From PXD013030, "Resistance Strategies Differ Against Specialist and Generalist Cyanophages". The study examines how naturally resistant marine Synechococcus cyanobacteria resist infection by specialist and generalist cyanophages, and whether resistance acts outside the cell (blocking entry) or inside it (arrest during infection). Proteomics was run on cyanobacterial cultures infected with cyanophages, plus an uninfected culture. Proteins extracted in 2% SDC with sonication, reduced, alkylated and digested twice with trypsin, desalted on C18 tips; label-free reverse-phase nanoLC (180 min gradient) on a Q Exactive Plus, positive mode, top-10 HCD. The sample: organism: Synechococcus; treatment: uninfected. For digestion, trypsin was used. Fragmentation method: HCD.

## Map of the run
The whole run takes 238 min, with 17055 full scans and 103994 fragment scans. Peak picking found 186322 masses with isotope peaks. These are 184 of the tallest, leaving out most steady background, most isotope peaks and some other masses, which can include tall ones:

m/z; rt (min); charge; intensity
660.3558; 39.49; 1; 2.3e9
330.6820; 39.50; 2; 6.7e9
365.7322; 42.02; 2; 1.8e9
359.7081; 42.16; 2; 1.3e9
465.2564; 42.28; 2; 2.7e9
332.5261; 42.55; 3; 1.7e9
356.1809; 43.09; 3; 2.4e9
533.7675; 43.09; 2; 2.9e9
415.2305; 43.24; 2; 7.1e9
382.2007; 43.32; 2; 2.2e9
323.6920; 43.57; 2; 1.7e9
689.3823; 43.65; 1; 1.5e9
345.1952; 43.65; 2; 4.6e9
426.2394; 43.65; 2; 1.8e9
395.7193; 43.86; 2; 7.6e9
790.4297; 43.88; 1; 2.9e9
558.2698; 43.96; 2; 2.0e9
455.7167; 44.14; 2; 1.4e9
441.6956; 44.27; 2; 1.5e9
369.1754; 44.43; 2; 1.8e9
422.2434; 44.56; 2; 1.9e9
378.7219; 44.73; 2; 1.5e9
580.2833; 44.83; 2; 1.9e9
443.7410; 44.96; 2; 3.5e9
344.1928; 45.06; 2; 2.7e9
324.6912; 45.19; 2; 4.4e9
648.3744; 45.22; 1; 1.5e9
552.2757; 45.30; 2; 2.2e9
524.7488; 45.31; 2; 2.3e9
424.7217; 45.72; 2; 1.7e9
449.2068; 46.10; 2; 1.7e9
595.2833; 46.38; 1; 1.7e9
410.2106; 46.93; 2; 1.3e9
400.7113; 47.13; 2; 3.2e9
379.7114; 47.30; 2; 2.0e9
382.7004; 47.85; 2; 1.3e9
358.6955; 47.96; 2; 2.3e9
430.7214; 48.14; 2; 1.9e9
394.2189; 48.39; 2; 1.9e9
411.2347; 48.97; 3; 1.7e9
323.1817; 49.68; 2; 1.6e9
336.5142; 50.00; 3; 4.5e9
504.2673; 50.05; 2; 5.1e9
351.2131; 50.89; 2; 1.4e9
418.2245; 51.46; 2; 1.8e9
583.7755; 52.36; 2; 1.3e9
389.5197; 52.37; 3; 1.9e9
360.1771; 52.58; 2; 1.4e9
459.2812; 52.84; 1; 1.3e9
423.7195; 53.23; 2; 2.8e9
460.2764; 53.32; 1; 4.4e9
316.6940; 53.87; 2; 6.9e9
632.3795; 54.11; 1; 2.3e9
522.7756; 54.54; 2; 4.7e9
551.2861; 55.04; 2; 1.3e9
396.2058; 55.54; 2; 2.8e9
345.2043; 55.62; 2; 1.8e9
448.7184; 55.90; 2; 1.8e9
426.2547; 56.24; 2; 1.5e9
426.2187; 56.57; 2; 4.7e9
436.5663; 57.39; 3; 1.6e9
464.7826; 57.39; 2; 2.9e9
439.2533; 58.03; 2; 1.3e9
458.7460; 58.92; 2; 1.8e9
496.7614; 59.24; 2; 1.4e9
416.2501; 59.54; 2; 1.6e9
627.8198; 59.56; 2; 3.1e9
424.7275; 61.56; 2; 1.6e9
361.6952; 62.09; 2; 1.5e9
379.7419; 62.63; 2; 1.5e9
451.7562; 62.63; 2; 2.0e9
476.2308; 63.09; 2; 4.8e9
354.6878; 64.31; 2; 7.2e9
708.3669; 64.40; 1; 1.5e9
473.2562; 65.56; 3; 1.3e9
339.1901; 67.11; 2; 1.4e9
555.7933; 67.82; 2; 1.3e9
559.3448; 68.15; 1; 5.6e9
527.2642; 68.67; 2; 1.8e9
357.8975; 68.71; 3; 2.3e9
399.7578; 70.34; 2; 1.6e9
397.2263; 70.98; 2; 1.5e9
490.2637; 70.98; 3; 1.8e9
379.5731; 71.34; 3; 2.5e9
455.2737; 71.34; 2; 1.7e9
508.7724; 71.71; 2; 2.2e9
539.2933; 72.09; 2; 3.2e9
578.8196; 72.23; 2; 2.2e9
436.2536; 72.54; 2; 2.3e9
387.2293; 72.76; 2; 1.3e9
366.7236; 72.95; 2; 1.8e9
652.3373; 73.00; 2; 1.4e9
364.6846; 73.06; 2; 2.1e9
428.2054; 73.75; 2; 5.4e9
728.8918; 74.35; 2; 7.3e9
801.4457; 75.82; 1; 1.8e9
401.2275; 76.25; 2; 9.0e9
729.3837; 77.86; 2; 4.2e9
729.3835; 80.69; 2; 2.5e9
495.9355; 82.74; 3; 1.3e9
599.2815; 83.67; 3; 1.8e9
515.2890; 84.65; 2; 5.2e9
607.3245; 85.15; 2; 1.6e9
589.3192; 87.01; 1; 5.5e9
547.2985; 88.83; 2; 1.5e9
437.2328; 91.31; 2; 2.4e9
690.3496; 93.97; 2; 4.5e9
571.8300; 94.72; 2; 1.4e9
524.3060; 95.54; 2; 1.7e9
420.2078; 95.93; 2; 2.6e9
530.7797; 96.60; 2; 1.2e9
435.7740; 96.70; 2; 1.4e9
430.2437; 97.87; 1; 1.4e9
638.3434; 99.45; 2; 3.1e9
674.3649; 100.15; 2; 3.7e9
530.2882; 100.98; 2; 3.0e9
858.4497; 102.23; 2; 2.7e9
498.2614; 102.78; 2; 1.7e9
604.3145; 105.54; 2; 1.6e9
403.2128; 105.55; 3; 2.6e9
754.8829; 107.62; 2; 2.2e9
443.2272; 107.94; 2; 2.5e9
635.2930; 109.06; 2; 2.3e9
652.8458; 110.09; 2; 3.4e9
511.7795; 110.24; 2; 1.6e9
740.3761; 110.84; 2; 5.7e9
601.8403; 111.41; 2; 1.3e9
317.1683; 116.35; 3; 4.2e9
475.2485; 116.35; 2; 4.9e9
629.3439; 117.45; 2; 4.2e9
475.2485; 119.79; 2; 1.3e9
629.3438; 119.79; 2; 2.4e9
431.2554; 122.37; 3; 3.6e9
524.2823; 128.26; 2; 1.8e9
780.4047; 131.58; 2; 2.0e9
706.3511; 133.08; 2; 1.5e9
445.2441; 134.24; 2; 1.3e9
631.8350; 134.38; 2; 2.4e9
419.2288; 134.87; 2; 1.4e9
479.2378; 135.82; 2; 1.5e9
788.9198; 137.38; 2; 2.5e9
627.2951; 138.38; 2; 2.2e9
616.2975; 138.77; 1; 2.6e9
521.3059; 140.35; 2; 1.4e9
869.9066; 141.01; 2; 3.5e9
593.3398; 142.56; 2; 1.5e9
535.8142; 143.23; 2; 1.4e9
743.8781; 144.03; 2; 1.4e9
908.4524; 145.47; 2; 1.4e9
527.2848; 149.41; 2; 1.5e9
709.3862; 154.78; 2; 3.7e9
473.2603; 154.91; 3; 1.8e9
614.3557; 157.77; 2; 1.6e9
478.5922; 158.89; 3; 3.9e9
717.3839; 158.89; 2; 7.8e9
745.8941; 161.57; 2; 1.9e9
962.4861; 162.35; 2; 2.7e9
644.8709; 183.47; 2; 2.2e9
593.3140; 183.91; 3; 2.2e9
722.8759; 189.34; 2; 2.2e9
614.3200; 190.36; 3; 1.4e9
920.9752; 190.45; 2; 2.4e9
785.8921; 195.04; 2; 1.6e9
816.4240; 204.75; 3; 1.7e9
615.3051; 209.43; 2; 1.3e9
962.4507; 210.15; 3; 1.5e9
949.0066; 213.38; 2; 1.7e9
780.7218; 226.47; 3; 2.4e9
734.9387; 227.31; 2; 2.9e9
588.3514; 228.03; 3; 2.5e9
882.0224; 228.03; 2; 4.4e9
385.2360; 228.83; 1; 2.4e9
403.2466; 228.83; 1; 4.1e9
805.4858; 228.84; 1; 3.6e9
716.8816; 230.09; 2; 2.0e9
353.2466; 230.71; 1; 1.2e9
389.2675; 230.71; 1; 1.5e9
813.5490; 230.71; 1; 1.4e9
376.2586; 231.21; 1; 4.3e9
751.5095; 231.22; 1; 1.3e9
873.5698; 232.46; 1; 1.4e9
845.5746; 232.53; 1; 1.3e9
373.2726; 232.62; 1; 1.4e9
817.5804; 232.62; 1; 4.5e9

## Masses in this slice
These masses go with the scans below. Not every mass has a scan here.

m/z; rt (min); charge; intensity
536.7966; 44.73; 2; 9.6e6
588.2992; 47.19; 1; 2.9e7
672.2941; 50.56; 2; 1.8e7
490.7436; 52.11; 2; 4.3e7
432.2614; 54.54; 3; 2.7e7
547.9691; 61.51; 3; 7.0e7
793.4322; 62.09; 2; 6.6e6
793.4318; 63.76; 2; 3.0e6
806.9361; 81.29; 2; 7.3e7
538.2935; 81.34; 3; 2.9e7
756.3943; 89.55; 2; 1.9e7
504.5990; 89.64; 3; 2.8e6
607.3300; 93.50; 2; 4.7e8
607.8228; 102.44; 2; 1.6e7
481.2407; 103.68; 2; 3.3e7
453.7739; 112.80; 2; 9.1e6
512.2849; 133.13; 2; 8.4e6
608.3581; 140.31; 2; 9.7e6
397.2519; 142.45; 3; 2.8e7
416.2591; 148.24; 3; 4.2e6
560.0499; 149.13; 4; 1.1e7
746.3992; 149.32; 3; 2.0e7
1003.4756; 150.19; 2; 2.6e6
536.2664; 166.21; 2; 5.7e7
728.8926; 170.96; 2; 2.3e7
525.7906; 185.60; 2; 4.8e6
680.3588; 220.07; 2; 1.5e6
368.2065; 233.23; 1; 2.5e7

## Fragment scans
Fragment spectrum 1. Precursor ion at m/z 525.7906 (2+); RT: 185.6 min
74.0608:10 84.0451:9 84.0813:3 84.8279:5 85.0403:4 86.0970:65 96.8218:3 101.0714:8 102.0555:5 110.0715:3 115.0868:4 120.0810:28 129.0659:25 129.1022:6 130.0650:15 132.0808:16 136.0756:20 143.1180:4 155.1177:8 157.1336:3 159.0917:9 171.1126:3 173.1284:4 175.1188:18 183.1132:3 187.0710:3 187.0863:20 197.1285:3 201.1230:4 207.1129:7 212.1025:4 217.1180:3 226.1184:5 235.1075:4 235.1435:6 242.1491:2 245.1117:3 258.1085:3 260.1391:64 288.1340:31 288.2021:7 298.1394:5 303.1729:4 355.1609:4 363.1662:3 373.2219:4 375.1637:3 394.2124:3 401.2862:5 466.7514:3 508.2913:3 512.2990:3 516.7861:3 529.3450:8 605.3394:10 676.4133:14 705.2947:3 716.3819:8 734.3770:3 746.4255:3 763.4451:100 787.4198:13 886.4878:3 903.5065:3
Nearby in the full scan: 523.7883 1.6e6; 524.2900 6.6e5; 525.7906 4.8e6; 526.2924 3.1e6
Annotation: 175.1188 (y1), 288.2021 (y2), 401.2862 (y3), 529.3450 (y4), 676.4133 (y5), 763.4451 (y6), 288.1340 (b2), 375.1637 (b3), 746.4255 (y6-NH3), 373.2219 (y6-H2O 2+), 466.7514 (y7-NH3 2+), 74.0608 (a1), 260.1391 (a2), 516.7861 (parent-H2O 2+), 207.1129 (internal SF-CO), 235.1075 (internal SF), 242.1491 (internal QL), 363.1662 (internal SFQ), 84.0451 (imm. Q-NH3), 86.0970 (imm. L/I), 101.0714 (imm. Q), 120.0810 (imm. F), 159.0917 (imm. W)
Suggested sequence: TWSFQLLR (confidence 99%)

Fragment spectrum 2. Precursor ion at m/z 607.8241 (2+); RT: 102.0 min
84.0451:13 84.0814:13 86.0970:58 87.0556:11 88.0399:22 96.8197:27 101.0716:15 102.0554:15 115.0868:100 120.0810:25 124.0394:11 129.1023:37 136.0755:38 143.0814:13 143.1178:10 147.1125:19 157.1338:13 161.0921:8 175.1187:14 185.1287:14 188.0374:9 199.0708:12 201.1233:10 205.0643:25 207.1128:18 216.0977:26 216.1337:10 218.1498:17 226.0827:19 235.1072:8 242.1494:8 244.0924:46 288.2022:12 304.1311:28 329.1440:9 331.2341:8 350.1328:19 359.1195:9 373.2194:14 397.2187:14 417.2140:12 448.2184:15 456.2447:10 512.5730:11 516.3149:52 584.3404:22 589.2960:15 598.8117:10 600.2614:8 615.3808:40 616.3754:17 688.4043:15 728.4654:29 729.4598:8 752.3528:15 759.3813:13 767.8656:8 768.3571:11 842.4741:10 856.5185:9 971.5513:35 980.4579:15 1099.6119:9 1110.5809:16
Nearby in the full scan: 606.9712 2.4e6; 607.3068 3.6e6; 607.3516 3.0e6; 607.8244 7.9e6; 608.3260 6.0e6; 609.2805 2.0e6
Annotation: 147.1125 (y1), 218.1498 (y2), 331.2341 (y3), 516.3149 (y5), 615.3808 (y6), 728.4654 (y7), 856.5185 (y8), 971.5513 (y9), 1099.6119 (y10), 244.0924 (b2), 359.1195 (b3), 600.2614 (b5), 129.1023 (y1-H2O), 201.1233 (y2-NH3), 226.0827 (b2-H2O), 88.0399 (a1), 216.0977 (a2), 598.8117 (parent-H2O 2+), 456.2447 (internal DQLV), 84.0451 (imm. Q-NH3), 84.0814 (imm. K-NH3), 86.0970 (imm. L/I), 101.0716 (imm. Q)
Suggested sequence: N(deam)QDQLVGQIAK (confidence 90%); or NQ(deam)DQLVGQIAK (confidence 10%)
The site of the modification is ambiguous.

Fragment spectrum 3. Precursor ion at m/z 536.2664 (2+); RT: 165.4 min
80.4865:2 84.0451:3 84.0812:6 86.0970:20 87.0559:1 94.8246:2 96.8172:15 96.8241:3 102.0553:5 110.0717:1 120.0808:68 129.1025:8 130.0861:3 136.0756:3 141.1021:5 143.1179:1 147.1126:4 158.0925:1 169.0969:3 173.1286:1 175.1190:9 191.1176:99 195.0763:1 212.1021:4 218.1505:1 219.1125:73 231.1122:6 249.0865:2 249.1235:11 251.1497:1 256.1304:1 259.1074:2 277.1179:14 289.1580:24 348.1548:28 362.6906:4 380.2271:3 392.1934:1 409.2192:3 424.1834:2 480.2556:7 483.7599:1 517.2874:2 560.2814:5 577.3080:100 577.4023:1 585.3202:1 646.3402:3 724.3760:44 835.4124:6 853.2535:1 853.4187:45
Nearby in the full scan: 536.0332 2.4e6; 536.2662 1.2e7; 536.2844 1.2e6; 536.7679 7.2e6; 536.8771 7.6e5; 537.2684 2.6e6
Annotation: 175.1190 (y1), 409.2192 (y3), 480.2556 (y4), 577.3080 (y5), 289.1580 (y5 2+), 724.3760 (y6), 362.6906 (y6 2+), 853.4187 (y7), 219.1125 (b2), 348.1548 (b3), 158.0925 (y1-NH3), 392.1934 (y3-NH3), 560.2814 (y5-NH3), 835.4124 (y7-H2O), 191.1176 (a2), 141.1021 (internal PA-CO), 169.0969 (internal PA), 249.1235 (internal FE-CO), 256.1304 (internal PAS), 259.1074 (internal FE-H2O), 277.1179 (internal FE), 424.1834 (internal FEF), 84.0451 (imm. E-H2O), 102.0553 (imm. E), 120.0808 (imm. F)
Suggested sequence: AFEFPASFR (confidence 99%)

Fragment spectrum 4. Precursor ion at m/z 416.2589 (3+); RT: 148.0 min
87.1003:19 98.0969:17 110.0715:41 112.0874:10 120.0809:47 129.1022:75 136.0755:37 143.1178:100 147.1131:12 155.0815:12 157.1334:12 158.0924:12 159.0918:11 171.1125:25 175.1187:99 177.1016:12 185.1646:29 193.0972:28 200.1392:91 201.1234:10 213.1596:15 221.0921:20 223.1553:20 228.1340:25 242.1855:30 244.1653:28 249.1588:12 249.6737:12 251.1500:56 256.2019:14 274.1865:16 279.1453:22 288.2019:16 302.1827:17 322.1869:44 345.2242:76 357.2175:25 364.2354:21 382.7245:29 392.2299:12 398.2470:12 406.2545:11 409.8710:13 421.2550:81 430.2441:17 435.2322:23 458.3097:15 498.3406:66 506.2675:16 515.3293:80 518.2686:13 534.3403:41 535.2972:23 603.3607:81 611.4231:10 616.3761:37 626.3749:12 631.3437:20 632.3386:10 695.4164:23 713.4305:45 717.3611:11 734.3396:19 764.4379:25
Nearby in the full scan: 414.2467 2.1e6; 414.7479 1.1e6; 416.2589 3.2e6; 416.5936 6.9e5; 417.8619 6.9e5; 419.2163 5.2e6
Annotation: 175.1187 (y1), 274.1865 (y2), 345.2242 (y3), 458.3097 (y4), 515.3293 (y5), 616.3761 (y6), 713.4305 (y7), 357.2175 (y7 2+), 171.1125 (b1), 421.2550 (b3), 534.3403 (b4), 158.0924 (y1-NH3), 695.4164 (y7-H2O), 143.1178 (a1), 256.2019 (a2), 364.2354 (internal LHI), 110.0715 (imm. H), 112.0874 (imm. R-NH3)
Suggested sequence: (cam)-ILHIPTGLAVR (confidence 85%); or anything else (confidence 15%)

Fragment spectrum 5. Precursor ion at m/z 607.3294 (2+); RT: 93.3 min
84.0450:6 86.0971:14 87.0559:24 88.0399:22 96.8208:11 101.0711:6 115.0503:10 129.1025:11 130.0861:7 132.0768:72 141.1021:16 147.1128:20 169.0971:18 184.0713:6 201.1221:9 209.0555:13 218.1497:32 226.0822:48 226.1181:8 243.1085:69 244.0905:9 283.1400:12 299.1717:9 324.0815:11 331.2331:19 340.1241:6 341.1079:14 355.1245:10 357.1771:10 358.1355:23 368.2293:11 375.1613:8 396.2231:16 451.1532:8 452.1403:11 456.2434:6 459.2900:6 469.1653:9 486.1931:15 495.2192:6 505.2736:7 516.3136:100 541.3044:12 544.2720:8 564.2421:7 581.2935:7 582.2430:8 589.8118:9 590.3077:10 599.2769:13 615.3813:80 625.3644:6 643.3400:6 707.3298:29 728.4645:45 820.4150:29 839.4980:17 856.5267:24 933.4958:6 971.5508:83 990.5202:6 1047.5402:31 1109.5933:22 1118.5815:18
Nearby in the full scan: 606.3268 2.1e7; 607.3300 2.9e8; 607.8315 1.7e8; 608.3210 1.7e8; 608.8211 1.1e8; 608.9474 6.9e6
Relative to scan 2, the neutral mass is about 0.99 Da lighter. Recurring here: that scan's y1, y2, y3, y5, y6, y7, y8 and y9. Shifted by that mass: scan 2's b2 to 243.1085, b3 to 358.1355, b5 to 599.2769.
Annotation: 147.1128 (y1), 218.1497 (y2), 331.2331 (y3), 459.2900 (y4), 516.3136 (y5), 615.3813 (y6), 728.4645 (y7), 856.5267 (y8), 971.5508 (y9), 243.1085 (b2), 358.1355 (b3), 486.1931 (b4), 599.2769 (b5), 129.1025 (y1-H2O), 130.0861 (y1-NH3), 201.1221 (y2-NH3), 839.4980 (y8-NH3), 541.3044 (y10-H2O 2+), 226.0822 (b2-NH3), 340.1241 (b3-H2O), 341.1079 (b3-NH3), 469.1653 (b4-NH3), 87.0559 (a1), 244.0905 (internal QD), 299.1717 (internal GQI), 357.1771 (internal DQL), 456.2434 (internal DQLV), 84.0450 (imm. Q-NH3), 86.0971 (imm. L/I), 88.0399 (imm. D), 101.0711 (imm. Q)
Suggested sequence: NQDQLVGQIAK (confidence 99%)

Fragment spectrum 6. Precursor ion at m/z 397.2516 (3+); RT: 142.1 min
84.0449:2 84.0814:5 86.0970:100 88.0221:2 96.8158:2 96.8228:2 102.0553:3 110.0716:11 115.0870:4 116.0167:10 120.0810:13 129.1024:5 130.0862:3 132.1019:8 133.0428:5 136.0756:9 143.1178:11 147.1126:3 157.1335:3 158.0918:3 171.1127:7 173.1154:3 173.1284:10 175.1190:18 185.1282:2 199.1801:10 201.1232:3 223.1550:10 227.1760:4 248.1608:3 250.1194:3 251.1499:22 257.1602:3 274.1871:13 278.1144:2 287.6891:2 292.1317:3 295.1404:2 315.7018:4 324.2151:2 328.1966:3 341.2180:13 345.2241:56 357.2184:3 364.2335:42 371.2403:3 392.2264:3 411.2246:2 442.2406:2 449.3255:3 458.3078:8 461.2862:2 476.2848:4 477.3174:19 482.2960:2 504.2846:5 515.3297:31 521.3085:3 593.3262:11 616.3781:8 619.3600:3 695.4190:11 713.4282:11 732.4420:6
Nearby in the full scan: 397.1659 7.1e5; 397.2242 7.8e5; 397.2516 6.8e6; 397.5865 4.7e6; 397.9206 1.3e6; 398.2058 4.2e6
Against scan 4, the neutral mass is about 57.02 Da lighter. Recurring here: scan 4's y1, y2, y3, y4, y5, y6, y7 and y7 2+. Shifted by that mass: that scan's b3 to 364.2335, b4 to 477.3174.
Annotation: 175.1190 (y1), 274.1871 (y2), 345.2241 (y3), 173.1154 (y3 2+), 458.3078 (y4), 515.3297 (y5), 616.3781 (y6), 713.4282 (y7), 357.2184 (y7 2+), 227.1760 (b2), 364.2335 (b3), 477.3174 (b4), 287.6891 (b5 2+), 732.4420 (b7), 158.0918 (y1-NH3), 257.1602 (y2-NH3), 328.1966 (y3-NH3), 695.4190 (y7-H2O), 199.1801 (a2), 449.3255 (a4), 143.1178 (internal GL-CO), 157.1335 (internal LA-CO), 171.1127 (internal GL), 185.1282 (internal LA), 223.1550 (internal LH-CO), 251.1499 (internal LH), 341.2180 (internal GLAV), 461.2862 (internal LHIP), 86.0970 (imm. L/I), 110.0716 (imm. H)
Suggested sequence: ILHIPTGLAVR (confidence 99%)

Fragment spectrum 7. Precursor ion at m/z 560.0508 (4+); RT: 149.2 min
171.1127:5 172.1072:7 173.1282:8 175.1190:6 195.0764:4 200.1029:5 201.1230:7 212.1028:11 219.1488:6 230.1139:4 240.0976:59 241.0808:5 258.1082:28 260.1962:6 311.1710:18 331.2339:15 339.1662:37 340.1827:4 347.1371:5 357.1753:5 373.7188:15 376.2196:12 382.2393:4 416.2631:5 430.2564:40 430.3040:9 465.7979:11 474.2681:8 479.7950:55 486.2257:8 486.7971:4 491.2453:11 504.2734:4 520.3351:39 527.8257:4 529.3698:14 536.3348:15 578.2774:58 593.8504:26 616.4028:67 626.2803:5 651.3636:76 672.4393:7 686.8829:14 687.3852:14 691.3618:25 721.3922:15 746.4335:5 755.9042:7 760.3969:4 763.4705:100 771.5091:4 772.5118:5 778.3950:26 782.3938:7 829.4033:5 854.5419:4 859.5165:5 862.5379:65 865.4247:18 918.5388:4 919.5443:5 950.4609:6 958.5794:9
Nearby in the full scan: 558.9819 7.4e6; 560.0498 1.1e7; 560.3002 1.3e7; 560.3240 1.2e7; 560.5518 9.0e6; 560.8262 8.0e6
Annotation: 376.2196 (y3), 491.2453 (y4), 578.2774 (y5), 691.3618 (y6), 778.3950 (y7), 865.4247 (y8), 520.3351 (b4), 746.4335 (b6), 373.7188 (b6 2+), 859.5165 (b7), 430.2564 (b7 2+), 958.5794 (b8), 479.7950 (b8 2+), 536.3348 (b9 2+), 593.8504 (b10 2+), 651.3636 (b11 2+), 686.8829 (b12 2+), 527.8257 (b9-NH3 2+), 721.3922 (b13-H2O 2+), 173.1282 (internal SL-CO), 201.1230 (internal SL), 212.1028 (internal TQ-H2O), 230.1139 (internal TQ), 687.3852 (b12 2+ M+1)
Suggested sequence: RLLHPELVIDDASSLSDTQK (confidence 99%)

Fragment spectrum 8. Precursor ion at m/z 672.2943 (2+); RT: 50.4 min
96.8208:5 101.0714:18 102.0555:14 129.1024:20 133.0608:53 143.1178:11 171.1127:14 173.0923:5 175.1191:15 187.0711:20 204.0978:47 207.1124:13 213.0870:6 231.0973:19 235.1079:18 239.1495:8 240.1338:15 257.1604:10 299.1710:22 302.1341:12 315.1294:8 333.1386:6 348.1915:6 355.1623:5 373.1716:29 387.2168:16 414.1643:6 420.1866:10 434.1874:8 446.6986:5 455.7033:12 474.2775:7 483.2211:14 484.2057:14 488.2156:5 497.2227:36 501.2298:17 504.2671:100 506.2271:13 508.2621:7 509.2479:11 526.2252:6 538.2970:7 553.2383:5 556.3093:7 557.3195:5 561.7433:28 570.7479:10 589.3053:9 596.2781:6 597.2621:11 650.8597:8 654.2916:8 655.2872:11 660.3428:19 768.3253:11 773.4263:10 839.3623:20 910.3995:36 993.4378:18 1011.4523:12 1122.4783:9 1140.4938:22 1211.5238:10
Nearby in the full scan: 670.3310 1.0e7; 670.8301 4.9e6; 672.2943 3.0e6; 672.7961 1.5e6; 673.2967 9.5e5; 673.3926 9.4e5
Annotation: 133.0608 (y1), 204.0978 (y2), 333.1386 (y3), 434.1874 (y4), 509.2479 (b5), 596.2781 (b6), 768.3253 (b8), 839.3623 (b9), 420.1866 (b9 2+), 910.3995 (b10), 455.7033 (b10 2+), 1011.4523 (b11), 506.2271 (b11 2+), 1140.4938 (b12), 570.7479 (b12 2+), 1211.5238 (b13), 187.0711 (y2-NH3), 315.1294 (y3-H2O), 446.6986 (b10-H2O 2+), 993.4378 (b11-H2O), 497.2227 (b11-H2O 2+), 1122.4783 (b12-H2O), 561.7433 (b12-H2O 2+), 597.2621 (b13-H2O 2+), 143.1178 (internal GL-CO), 171.1127 (internal GL), 173.0923 (internal AT), 213.0870 (internal TE-H2O), 231.0973 (internal TE), 302.1341 (internal ATE), 373.1716 (internal LSGD), 102.0555 (imm. E)
Suggested sequence: SNHGLSGDAATEAN (confidence 99%)

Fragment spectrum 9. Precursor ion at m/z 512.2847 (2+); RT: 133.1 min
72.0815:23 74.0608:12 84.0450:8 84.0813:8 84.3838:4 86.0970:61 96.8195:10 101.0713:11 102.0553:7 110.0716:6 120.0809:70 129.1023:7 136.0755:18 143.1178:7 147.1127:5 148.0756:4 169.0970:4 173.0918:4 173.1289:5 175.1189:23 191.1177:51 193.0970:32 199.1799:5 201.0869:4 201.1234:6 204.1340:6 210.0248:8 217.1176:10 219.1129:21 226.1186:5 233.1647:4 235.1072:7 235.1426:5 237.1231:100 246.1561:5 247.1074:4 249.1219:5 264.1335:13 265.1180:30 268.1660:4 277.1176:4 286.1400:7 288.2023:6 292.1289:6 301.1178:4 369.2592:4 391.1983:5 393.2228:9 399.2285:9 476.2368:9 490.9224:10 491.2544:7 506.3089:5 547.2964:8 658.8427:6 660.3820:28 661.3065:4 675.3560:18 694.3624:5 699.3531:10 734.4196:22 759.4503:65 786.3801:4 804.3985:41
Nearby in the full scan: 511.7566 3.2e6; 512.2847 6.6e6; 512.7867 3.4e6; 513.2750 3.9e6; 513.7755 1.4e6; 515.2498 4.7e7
Annotation: 391.1983 (y3), 547.2964 (y4), 660.3820 (y5), 759.4503 (y6), 265.1180 (b2), 148.0756 (y1-H2O), 277.1176 (y2-NH3), 247.1074 (b2-H2O), 74.0608 (a1), 237.1231 (a2), 226.1186 (internal PQ), 369.2592 (internal VIR), 72.0815 (imm. V), 84.0450 (imm. Q-NH3), 86.0970 (imm. L/I), 101.0713 (imm. Q), 120.0809 (imm. F), 136.0755 (imm. Y)
Suggested sequence: TYVIRPQF (confidence 95%)

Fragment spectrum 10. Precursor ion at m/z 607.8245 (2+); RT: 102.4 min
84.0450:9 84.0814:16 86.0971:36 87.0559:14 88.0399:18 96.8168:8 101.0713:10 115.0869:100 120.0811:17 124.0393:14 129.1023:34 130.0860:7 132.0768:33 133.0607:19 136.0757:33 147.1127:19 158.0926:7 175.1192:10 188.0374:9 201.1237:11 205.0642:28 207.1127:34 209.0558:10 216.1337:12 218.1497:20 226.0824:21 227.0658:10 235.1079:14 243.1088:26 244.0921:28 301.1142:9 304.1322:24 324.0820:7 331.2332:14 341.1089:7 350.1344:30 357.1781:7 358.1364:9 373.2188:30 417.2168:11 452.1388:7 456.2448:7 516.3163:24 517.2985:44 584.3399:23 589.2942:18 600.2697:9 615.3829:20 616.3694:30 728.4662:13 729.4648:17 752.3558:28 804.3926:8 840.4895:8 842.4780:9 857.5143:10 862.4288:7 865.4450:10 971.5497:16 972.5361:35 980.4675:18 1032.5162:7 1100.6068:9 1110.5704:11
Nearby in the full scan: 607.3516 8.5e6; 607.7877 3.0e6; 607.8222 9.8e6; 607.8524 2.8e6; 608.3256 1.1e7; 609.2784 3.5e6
The same precursor as scan 2 and at about the same time. A modification may sit on another residue here, which would move the fragments between the two sites. Recurring here: scan 2's y1, y2, y3, y5, y6 and y7.
Annotation: 147.1127 (y1), 218.1497 (y2), 331.2332 (y3), 516.3163 (y5), 615.3829 (y6), 728.4662 (y7), 857.5143 (y8), 972.5361 (y9), 243.1088 (b2), 358.1364 (b3), 129.1023 (y1-H2O), 130.0860 (y1-NH3), 201.1237 (y2-NH3), 840.4895 (y8-NH3), 226.0824 (b2-NH3), 341.1089 (b3-NH3), 980.4675 (b9-NH3), 87.0559 (a1), 84.0450 (imm. Q-NH3), 84.0814 (imm. K-NH3), 86.0971 (imm. L/I), 88.0399 (imm. D), 101.0713 (imm. Q)
Suggested sequence: NQDQ(deam)LVGQIAK (confidence 90%); or NQDQLVGQ(deam)IAK (confidence 10%)
The site of the modification is ambiguous.

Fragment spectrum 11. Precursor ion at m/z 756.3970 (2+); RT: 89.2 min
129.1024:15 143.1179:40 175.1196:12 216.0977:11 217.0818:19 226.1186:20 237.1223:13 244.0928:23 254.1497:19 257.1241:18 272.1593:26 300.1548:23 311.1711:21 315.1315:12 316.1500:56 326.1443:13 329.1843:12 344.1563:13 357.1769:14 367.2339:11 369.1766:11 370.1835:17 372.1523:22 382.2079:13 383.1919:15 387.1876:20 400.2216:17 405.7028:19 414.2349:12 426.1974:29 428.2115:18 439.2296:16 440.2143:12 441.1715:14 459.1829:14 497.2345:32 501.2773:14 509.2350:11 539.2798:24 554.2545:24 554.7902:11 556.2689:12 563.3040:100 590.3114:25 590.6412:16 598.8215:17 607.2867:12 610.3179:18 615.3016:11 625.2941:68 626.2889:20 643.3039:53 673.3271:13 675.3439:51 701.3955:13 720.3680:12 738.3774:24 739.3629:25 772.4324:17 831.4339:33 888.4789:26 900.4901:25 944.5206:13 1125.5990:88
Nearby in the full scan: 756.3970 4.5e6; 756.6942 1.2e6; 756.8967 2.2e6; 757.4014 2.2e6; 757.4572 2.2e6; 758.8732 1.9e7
Annotation: 175.1196 (y1), 501.2773 (y5), 701.3955 (y7), 772.4324 (y8), 900.4901 (y9), 1125.5990 (y11), 563.3040 (y11 2+), 598.8215 (y12 2+), 217.0818 (b2), 316.1500 (b3), 387.1876 (b4), 554.7902 (y11-NH3 2+), 590.3114 (y12-NH3 2+), 369.1766 (b4-H2O), 226.1186 (internal AGP), 254.1497 (internal ASL-H2O), 272.1593 (internal ASL), 383.1919 (internal DVAP), 400.2216 (internal QASL)
Suggested sequence: TDVAPQQASLTAGPR (confidence 99%)

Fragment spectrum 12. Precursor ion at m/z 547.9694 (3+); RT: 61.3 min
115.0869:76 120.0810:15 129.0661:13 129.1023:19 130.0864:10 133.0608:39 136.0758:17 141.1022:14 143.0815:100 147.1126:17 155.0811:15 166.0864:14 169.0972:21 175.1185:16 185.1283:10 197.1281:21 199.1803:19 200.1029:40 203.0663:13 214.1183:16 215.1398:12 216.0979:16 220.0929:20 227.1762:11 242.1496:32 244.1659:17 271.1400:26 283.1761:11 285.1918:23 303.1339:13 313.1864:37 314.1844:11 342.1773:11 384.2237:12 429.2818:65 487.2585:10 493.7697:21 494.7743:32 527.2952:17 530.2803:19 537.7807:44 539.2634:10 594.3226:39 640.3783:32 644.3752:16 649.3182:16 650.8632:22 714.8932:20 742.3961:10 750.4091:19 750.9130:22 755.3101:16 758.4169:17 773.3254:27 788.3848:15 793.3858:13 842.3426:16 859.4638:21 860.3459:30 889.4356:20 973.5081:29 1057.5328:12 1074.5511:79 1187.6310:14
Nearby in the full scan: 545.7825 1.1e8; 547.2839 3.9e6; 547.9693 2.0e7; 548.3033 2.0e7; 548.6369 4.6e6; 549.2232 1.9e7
Annotation: 147.1126 (y1), 429.2818 (y3), 644.3752 (y5), 758.4169 (y6), 859.4638 (y7), 973.5081 (y8), 487.2585 (y8 2+), 1074.5511 (y9), 537.7807 (y9 2+), 1187.6310 (y10), 594.3226 (y10 2+), 650.8632 (y11 2+), 714.8932 (y13 2+), 750.4091 (y14 2+), 143.0815 (b2), 214.1183 (b3), 271.1400 (b4), 342.1773 (b5), 129.1023 (y1-H2O), 130.0864 (y1-NH3), 1057.5328 (y9-NH3), 115.0869 (a2), 314.1844 (a5), 129.0661 (internal AG), 185.1283 (internal AL), 197.1281 (internal IT-H2O), 199.1803 (internal LI-CO), 200.1029 (internal AAG), 215.1398 (internal IT), 216.0979 (internal TN), 227.1762 (internal LI), 242.1496 (internal GAL), 283.1761 (internal PK(cam)), 313.1864 (internal AGAL), 750.9130 (y14 2+ M+1)
Suggested sequence: AAAGALITNTNSQPK(cam)K (confidence 75%); or anything else (confidence 25%)

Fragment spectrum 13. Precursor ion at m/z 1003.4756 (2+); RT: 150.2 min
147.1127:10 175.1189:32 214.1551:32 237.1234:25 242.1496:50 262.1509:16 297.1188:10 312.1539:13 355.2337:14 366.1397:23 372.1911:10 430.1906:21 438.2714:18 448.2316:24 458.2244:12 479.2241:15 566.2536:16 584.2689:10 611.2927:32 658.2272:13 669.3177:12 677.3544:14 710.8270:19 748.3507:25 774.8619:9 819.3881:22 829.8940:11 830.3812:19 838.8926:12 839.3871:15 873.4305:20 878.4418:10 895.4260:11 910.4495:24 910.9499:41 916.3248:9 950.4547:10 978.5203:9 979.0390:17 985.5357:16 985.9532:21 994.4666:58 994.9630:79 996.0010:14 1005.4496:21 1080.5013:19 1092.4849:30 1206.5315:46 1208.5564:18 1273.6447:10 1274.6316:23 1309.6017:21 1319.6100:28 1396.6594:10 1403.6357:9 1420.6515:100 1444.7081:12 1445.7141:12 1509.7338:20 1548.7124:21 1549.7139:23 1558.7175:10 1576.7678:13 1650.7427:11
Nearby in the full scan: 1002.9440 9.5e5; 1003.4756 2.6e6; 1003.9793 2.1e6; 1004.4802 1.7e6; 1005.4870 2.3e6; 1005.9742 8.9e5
Annotation: 175.1189 (y1), 262.1509 (y2), 448.2316 (y3), 611.2927 (y4), 748.3507 (y5), 819.3881 (y6), 1005.4496 (y8), 1092.4849 (y9), 1206.5315 (y10), 1319.6100 (y11), 1420.6515 (y12), 710.8270 (y12 2+), 1548.7124 (y13), 774.8619 (y13 2+), 838.8926 (y14 2+), 895.4260 (y15 2+), 458.2244 (b4), 1558.7175 (b14), 1403.6357 (y12-NH3), 829.8940 (y14-H2O 2+), 830.3812 (y14-NH3 2+), 312.1539 (b3-H2O), 669.3177 (b6-H2O), 994.4666 (parent-H2O 2+), 994.9630 (parent-NH3 2+), 214.1551 (internal IQ-CO), 242.1496 (internal IQ), 839.3871 (y14 2+ M+1), 1549.7139 (y13 M+1)
Suggested sequence: ESIQQTLNSGEAHYWSR (confidence 99%)

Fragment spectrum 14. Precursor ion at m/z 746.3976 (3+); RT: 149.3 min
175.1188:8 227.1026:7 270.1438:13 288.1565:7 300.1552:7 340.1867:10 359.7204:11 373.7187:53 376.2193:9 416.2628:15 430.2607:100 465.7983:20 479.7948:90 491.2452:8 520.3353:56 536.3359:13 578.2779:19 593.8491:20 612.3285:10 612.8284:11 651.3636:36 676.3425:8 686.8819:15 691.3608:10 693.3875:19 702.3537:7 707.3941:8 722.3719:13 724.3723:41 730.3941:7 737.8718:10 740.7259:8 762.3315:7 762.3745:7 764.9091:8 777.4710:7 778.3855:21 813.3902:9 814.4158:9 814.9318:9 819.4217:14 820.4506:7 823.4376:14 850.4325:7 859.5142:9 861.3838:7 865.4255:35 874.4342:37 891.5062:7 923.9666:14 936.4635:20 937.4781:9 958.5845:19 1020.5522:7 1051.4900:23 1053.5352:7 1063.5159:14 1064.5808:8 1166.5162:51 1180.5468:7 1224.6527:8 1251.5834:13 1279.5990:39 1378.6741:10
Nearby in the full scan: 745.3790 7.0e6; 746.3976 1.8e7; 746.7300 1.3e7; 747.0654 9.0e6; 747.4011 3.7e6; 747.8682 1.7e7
Same neutral mass as scan 7, at another charge and at about the same time. The peaks in common include scan 7's b10 2+, b11 2+, b12 2+, y3, y4, y5, y6 and y8.
Annotation: 376.2193 (y3), 491.2452 (y4), 578.2779 (y5), 691.3608 (y6), 865.4255 (y8), 936.4635 (y9), 1051.4900 (y10), 1166.5162 (y11), 1279.5990 (y12), 1378.6741 (y13), 520.3353 (b4), 373.7187 (b6 2+), 859.5142 (b7), 430.2607 (b7 2+), 958.5845 (b8), 479.7948 (b8 2+), 536.3359 (b9 2+), 593.8491 (b10 2+), 651.3636 (b11 2+), 686.8819 (b12 2+), 730.3941 (b13 2+), 737.8718 (y14-NH3 2+), 764.9091 (b14-H2O 2+), 740.7259 (parent-NH3 3+), 227.1026 (internal PE), 270.1438 (internal SSL-H2O), 288.1565 (internal SSL), 340.1867 (internal PEL)
Suggested sequence: RLLHPELVIDDASSLSDTQK (confidence 99%)

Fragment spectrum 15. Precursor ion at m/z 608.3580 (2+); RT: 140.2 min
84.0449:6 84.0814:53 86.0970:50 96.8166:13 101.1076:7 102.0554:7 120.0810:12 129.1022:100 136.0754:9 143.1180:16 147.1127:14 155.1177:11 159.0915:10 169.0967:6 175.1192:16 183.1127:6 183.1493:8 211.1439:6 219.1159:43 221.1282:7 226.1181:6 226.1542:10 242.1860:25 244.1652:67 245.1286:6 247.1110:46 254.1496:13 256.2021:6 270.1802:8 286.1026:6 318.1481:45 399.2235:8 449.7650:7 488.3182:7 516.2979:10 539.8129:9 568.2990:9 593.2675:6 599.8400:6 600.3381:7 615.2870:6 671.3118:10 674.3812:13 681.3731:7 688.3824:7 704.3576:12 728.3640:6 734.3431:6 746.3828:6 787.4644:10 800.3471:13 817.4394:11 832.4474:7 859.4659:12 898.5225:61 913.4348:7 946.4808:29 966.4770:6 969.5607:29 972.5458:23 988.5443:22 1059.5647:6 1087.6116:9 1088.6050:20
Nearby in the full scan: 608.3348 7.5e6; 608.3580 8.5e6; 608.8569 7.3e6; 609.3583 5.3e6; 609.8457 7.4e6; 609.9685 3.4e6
Annotation: 147.1127 (y1), 244.1652 (y2), 988.5443 (y9), 1087.6116 (y10), 746.3828 (b7), 859.4659 (b8), 972.5458 (b9), 129.1022 (y1-H2O), 226.1542 (y2-H2O), 211.1439 (b2-NH3), 101.1076 (a1), 599.8400 (parent-NH3 2+), 84.0449 (imm. E-H2O), 84.0814 (imm. K-NH3), 86.0970 (imm. L/I), 102.0554 (imm. E), 120.0810 (imm. F), 600.3381 (parent-NH3 2+ M+1)
Suggested sequence: KVGAFENLLPK (confidence 99%)
Probably mixed in: M(ox)VAPIVEEIAK [z=2] - 247.1110 (b2), 318.1481 (b3), 688.3824 (y6), 898.5225 (y8), 969.5607 (y9)

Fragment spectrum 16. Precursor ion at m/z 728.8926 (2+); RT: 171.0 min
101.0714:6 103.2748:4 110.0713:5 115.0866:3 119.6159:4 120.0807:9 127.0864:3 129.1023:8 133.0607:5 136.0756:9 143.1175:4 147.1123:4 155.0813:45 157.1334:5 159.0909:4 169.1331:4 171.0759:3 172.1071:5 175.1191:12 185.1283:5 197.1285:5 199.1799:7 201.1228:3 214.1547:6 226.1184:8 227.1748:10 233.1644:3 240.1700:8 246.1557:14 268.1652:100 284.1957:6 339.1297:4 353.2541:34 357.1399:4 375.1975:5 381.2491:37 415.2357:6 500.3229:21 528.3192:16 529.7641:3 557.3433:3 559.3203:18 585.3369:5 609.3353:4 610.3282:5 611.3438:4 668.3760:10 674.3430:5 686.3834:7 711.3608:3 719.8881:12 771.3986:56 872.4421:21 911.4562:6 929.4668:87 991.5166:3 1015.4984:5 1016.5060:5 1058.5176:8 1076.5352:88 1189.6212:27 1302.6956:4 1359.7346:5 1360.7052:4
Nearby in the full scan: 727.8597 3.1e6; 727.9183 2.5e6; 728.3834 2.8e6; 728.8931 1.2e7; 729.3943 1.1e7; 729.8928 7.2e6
Annotation: 175.1191 (y1), 246.1557 (y2), 375.1975 (y3), 559.3203 (y5), 674.3430 (y6), 771.3986 (y7), 872.4421 (y8), 929.4668 (y9), 1076.5352 (y10), 1189.6212 (y11), 1302.6956 (y12), 1359.7346 (y13), 155.0813 (b2), 268.1652 (b3), 381.2491 (b4), 528.3192 (b5), 585.3369 (b6), 686.3834 (b7), 911.4562 (y9-H2O), 1058.5176 (y10-H2O), 529.7641 (y10-H2O 2+), 668.3760 (b7-H2O), 127.0864 (a2), 240.1700 (a3), 353.2541 (a4), 500.3229 (a5), 557.3433 (a6), 719.8881 (parent-H2O 2+), 157.1334 (internal AI-CO), 185.1283 (internal AI), 199.1799 (internal LL-CO), 227.1748 (internal LL), 284.1957 (internal GLL), 120.0807 (imm. F)
Suggested sequence: PGLLFGTPDAIEAR (confidence 99%)

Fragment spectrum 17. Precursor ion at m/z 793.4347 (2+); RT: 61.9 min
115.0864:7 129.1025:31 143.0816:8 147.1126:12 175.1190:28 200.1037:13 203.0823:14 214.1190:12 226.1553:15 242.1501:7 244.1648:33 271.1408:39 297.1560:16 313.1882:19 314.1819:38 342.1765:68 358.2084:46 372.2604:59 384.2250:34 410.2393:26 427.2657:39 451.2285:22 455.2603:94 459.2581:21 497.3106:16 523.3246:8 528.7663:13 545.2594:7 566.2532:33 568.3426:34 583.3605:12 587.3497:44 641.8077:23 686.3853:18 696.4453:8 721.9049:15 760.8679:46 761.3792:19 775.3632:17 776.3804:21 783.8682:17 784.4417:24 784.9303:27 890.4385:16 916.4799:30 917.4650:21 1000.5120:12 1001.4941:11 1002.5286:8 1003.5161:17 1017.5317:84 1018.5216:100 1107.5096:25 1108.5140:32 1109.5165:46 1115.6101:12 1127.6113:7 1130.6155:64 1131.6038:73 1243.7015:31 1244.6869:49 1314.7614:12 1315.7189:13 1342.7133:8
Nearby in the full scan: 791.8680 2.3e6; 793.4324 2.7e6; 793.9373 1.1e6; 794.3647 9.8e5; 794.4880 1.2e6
Annotation: 147.1126 (y1), 372.2604 (y3), 587.3497 (y5), 916.4799 (y8), 1017.5317 (y9), 1130.6155 (y10), 1243.7015 (y11), 686.3853 (y13 2+), 721.9049 (y14 2+), 143.0816 (b2), 214.1190 (b3), 271.1408 (b4), 342.1765 (b5), 455.2603 (b6), 568.3426 (b7), 129.1025 (y1-H2O), 1000.5120 (y9-NH3), 115.0864 (a2), 314.1819 (a5), 427.2657 (a6), 200.1037 (internal AAG), 242.1501 (internal GAL), 313.1882 (internal AGAL)
Suggested sequence: AAAGALITNTNSQPKK via the M+1 peak (confidence 80%); or AAAGALITNTN(deam)SQPKK (confidence 5%)

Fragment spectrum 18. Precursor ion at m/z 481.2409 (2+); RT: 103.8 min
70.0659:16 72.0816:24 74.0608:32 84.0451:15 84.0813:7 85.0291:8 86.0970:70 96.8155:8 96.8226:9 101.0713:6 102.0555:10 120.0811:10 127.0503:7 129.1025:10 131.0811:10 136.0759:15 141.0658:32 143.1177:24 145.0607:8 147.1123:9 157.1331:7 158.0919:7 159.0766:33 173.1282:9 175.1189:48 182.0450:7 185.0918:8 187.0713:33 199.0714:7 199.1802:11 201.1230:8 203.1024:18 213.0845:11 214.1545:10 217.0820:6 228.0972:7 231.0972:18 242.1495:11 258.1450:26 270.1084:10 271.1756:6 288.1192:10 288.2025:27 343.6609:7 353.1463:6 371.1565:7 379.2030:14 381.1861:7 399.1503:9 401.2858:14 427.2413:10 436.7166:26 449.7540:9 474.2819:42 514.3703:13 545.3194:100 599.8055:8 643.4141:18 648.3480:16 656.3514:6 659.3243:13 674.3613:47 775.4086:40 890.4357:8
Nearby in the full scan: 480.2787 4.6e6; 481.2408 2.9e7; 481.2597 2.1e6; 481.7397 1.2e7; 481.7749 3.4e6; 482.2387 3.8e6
Annotation: 175.1189 (y1), 288.2025 (y2), 474.2819 (y3), 545.3194 (y4), 674.3613 (y5), 775.4086 (y6), 890.4357 (y7), 187.0713 (b2), 288.1192 (b3), 158.0919 (y1-NH3), 271.1756 (y2-NH3), 656.3514 (y5-H2O), 379.2030 (y6-H2O 2+), 436.7166 (y7-H2O 2+), 270.1084 (b3-H2O), 399.1503 (b4-H2O), 159.0766 (a2), 199.0714 (internal DT-H2O), 203.1024 (internal TE-CO), 213.0845 (internal TE-H2O), 217.0820 (internal DT), 231.0972 (internal TE), 74.0608 (imm. T), 84.0451 (imm. E-H2O), 86.0970 (imm. L/I), 102.0555 (imm. E)
Suggested sequence: ADTEAWLR (confidence 99%)

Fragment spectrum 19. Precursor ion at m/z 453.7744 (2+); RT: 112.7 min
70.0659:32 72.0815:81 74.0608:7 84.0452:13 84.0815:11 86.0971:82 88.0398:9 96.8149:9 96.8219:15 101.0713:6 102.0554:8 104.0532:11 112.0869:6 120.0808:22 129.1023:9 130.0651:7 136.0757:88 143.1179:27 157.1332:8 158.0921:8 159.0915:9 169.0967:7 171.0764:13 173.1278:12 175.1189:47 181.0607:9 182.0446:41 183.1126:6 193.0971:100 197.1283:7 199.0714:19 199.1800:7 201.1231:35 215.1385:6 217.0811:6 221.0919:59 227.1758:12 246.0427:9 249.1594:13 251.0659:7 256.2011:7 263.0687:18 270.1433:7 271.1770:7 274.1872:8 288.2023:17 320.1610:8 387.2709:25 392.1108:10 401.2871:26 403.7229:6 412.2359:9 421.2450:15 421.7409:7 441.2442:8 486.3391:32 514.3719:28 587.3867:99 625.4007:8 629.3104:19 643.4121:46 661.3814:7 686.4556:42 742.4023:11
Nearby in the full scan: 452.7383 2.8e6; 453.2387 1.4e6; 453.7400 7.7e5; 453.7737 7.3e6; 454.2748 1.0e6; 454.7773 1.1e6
Annotation: 175.1189 (y1), 274.1872 (y2), 387.2709 (y3), 486.3391 (y4), 587.3867 (y5), 686.4556 (y6), 221.0919 (b2), 320.1610 (b3), 158.0921 (y1-NH3), 193.0971 (a2), 173.1278 (internal VT-CO), 183.1126 (internal VT-H2O), 201.1231 (internal VT), 72.0815 (imm. V), 74.0608 (imm. T), 86.0971 (imm. L/I), 112.0869 (imm. R-NH3), 136.0757 (imm. Y)
Suggested sequence: GYVTVLVR (confidence 99%)

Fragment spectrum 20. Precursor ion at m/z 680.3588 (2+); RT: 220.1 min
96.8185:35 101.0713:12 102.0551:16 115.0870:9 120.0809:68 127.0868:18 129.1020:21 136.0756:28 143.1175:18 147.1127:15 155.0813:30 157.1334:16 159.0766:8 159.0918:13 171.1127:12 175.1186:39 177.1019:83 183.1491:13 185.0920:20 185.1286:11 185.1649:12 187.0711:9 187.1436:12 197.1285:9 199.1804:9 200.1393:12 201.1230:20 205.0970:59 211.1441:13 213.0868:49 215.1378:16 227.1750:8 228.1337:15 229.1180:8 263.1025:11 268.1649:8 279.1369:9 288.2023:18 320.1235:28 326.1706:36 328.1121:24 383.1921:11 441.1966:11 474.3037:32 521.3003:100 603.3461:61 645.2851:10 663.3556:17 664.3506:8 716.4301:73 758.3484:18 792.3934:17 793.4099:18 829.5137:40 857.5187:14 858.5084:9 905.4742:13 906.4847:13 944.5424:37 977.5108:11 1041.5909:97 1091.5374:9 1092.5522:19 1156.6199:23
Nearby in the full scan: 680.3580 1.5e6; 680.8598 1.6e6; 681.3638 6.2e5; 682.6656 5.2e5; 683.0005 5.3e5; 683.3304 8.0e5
Annotation: 175.1186 (y1), 663.3556 (y6), 792.3934 (y7), 905.4742 (y8), 1091.5374 (y10), 155.0813 (b2), 268.1649 (b3), 383.1921 (b4), 127.0868 (a2), 101.0713 (imm. Q), 102.0551 (imm. E), 120.0809 (imm. F), 906.4847 (y8 M+1)
Suggested sequence: GPLDALEAFAQAR via the M+1 peak (confidence 85%); or anything else (confidence 15%)

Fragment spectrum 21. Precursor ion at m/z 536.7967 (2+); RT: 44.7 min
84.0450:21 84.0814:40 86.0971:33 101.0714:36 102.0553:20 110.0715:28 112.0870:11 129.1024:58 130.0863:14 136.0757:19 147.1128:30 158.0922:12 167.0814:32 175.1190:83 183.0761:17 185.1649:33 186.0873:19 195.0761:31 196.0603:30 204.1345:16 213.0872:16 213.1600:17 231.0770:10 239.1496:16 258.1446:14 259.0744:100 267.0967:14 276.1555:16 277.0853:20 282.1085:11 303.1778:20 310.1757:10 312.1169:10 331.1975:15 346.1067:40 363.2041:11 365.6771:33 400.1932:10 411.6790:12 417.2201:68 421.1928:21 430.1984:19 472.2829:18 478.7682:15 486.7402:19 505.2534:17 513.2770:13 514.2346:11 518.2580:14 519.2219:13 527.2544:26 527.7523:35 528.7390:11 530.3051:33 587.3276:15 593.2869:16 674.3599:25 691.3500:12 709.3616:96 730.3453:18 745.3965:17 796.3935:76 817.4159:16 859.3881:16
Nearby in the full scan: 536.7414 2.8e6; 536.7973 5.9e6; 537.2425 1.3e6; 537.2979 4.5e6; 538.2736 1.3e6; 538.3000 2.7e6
Annotation: 175.1190 (y1), 303.1778 (y2), 817.4159 (y7), 513.2770 (b4), 158.0922 (y1-NH3), 430.1984 (y4-NH3), 239.1496 (b2-NH3), 84.0450 (imm. E-H2O), 86.0971 (imm. L/I), 101.0714 (imm. Q), 102.0553 (imm. E), 112.0870 (imm. R-NH3)
Suggested sequence: VREQLGSQR (confidence 90%)

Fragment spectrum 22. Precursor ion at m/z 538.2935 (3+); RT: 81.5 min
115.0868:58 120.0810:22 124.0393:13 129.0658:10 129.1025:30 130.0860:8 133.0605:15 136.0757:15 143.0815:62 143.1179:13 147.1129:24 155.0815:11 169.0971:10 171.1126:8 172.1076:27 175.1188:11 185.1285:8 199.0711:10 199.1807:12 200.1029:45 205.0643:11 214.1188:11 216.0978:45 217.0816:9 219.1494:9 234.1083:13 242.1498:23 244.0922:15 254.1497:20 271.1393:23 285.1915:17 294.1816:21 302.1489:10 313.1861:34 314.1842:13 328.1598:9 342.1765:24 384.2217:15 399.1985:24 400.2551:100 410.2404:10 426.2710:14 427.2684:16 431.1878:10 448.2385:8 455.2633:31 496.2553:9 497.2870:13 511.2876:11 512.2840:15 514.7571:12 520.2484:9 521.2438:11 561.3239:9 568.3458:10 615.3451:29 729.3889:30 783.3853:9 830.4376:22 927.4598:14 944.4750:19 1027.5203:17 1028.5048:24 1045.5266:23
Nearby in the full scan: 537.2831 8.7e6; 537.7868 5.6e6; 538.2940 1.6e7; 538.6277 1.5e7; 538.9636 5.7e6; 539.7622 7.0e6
Annotation: 147.1129 (y1), 400.2551 (y3), 615.3451 (y5), 729.3889 (y6), 830.4376 (y7), 944.4750 (y8), 1045.5266 (y9), 143.0815 (b2), 214.1188 (b3), 271.1393 (b4), 342.1765 (b5), 455.2633 (b6), 568.3458 (b7), 129.1025 (y1-H2O), 130.0860 (y1-NH3), 285.1915 (y2-H2O), 511.2876 (y4-NH3), 927.4598 (y8-NH3), 1027.5203 (y9-H2O), 1028.5048 (y9-NH3), 514.7571 (y9-NH3 2+), 115.0868 (a2), 314.1842 (a5), 427.2684 (a6), 129.0658 (internal AG), 185.1285 (internal AL), 200.1029 (internal AAG), 216.0978 (internal TN), 242.1498 (internal GAL), 254.1497 (internal PK(fo)), 313.1861 (internal AGAL), 431.1878 (internal TNTN)
Suggested sequence: AAAGALITNTNSQPK(fo)K (confidence 90%)

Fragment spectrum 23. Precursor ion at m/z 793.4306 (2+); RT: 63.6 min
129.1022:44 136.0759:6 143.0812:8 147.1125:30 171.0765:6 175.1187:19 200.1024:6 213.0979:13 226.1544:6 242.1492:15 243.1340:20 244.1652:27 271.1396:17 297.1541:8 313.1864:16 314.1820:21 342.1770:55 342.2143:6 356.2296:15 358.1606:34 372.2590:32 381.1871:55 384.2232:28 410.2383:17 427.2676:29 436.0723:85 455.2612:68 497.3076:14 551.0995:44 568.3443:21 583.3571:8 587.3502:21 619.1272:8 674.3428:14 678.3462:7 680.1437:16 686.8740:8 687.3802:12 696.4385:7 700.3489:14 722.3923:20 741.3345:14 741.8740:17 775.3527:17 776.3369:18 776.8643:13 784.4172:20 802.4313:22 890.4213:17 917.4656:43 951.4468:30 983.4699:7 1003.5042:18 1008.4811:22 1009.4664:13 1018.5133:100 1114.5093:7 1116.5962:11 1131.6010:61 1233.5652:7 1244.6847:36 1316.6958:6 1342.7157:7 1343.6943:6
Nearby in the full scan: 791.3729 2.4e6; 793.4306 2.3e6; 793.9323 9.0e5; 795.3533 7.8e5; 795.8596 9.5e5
Relative to scan 22, this peptide measures about 27.01 Da lighter. Recurring here: scan 22's b2, b4, b5, b6, b7 and y1. Moved by the same mass: that scan's y8 to 917.4656, y9 to 1018.5133.
Annotation: 147.1125 (y1), 372.2590 (y3), 587.3502 (y5), 917.4656 (y8), 1018.5133 (y9), 1131.6010 (y10), 1244.6847 (y11), 686.8740 (y13 2+), 722.3923 (y14 2+), 143.0812 (b2), 271.1396 (b4), 342.1770 (b5), 455.2612 (b6), 568.3443 (b7), 784.4172 (b9), 129.1022 (y1-H2O), 314.1820 (a5), 427.2676 (a6), 200.1024 (internal AAG), 242.1492 (internal GAL), 313.1864 (internal AGAL), 687.3802 (y13 2+ M+1)
Suggested sequence: AAAGALITN(deam)TNSQPKK (confidence 90%); or AAAGALITN(deam)TNSQKPK (confidence 5%)
These differ by one swap of neighbours.

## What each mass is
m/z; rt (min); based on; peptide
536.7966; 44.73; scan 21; VREQLGSQR
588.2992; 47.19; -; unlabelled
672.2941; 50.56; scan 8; SNHGLSGDAATEAN
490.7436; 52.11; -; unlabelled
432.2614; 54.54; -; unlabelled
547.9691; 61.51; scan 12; AAAGALITNTNSQPK(cam)K (uncertain)
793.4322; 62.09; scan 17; AAAGALITNTNSQPKK via the M+1 peak (modification uncertain)
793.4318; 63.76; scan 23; AAAGALITN(deam)TNSQPKK
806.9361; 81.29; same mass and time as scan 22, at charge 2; AAAGALITNTNSQPK(fo)K
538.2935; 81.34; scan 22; AAAGALITNTNSQPK(fo)K
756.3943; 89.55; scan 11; TDVAPQQASLTAGPR
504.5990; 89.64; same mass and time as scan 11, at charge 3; TDVAPQQASLTAGPR
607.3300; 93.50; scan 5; NQDQLVGQIAK
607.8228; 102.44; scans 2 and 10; N(deam)QDQLVGQIAK (site uncertain)
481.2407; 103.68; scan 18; ADTEAWLR
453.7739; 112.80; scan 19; GYVTVLVR
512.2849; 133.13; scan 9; TYVIRPQF
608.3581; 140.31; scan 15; KVGAFENLLPK
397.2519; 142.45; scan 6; ILHIPTGLAVR
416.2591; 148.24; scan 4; (cam)-ILHIPTGLAVR
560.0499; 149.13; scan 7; RLLHPELVIDDASSLSDTQK
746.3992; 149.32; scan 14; RLLHPELVIDDASSLSDTQK
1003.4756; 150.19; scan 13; ESIQQTLNSGEAHYWSR
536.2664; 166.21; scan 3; AFEFPASFR
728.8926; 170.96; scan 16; PGLLFGTPDAIEAR
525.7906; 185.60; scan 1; TWSFQLLR
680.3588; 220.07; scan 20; GPLDALEAFAQAR via the M+1 peak
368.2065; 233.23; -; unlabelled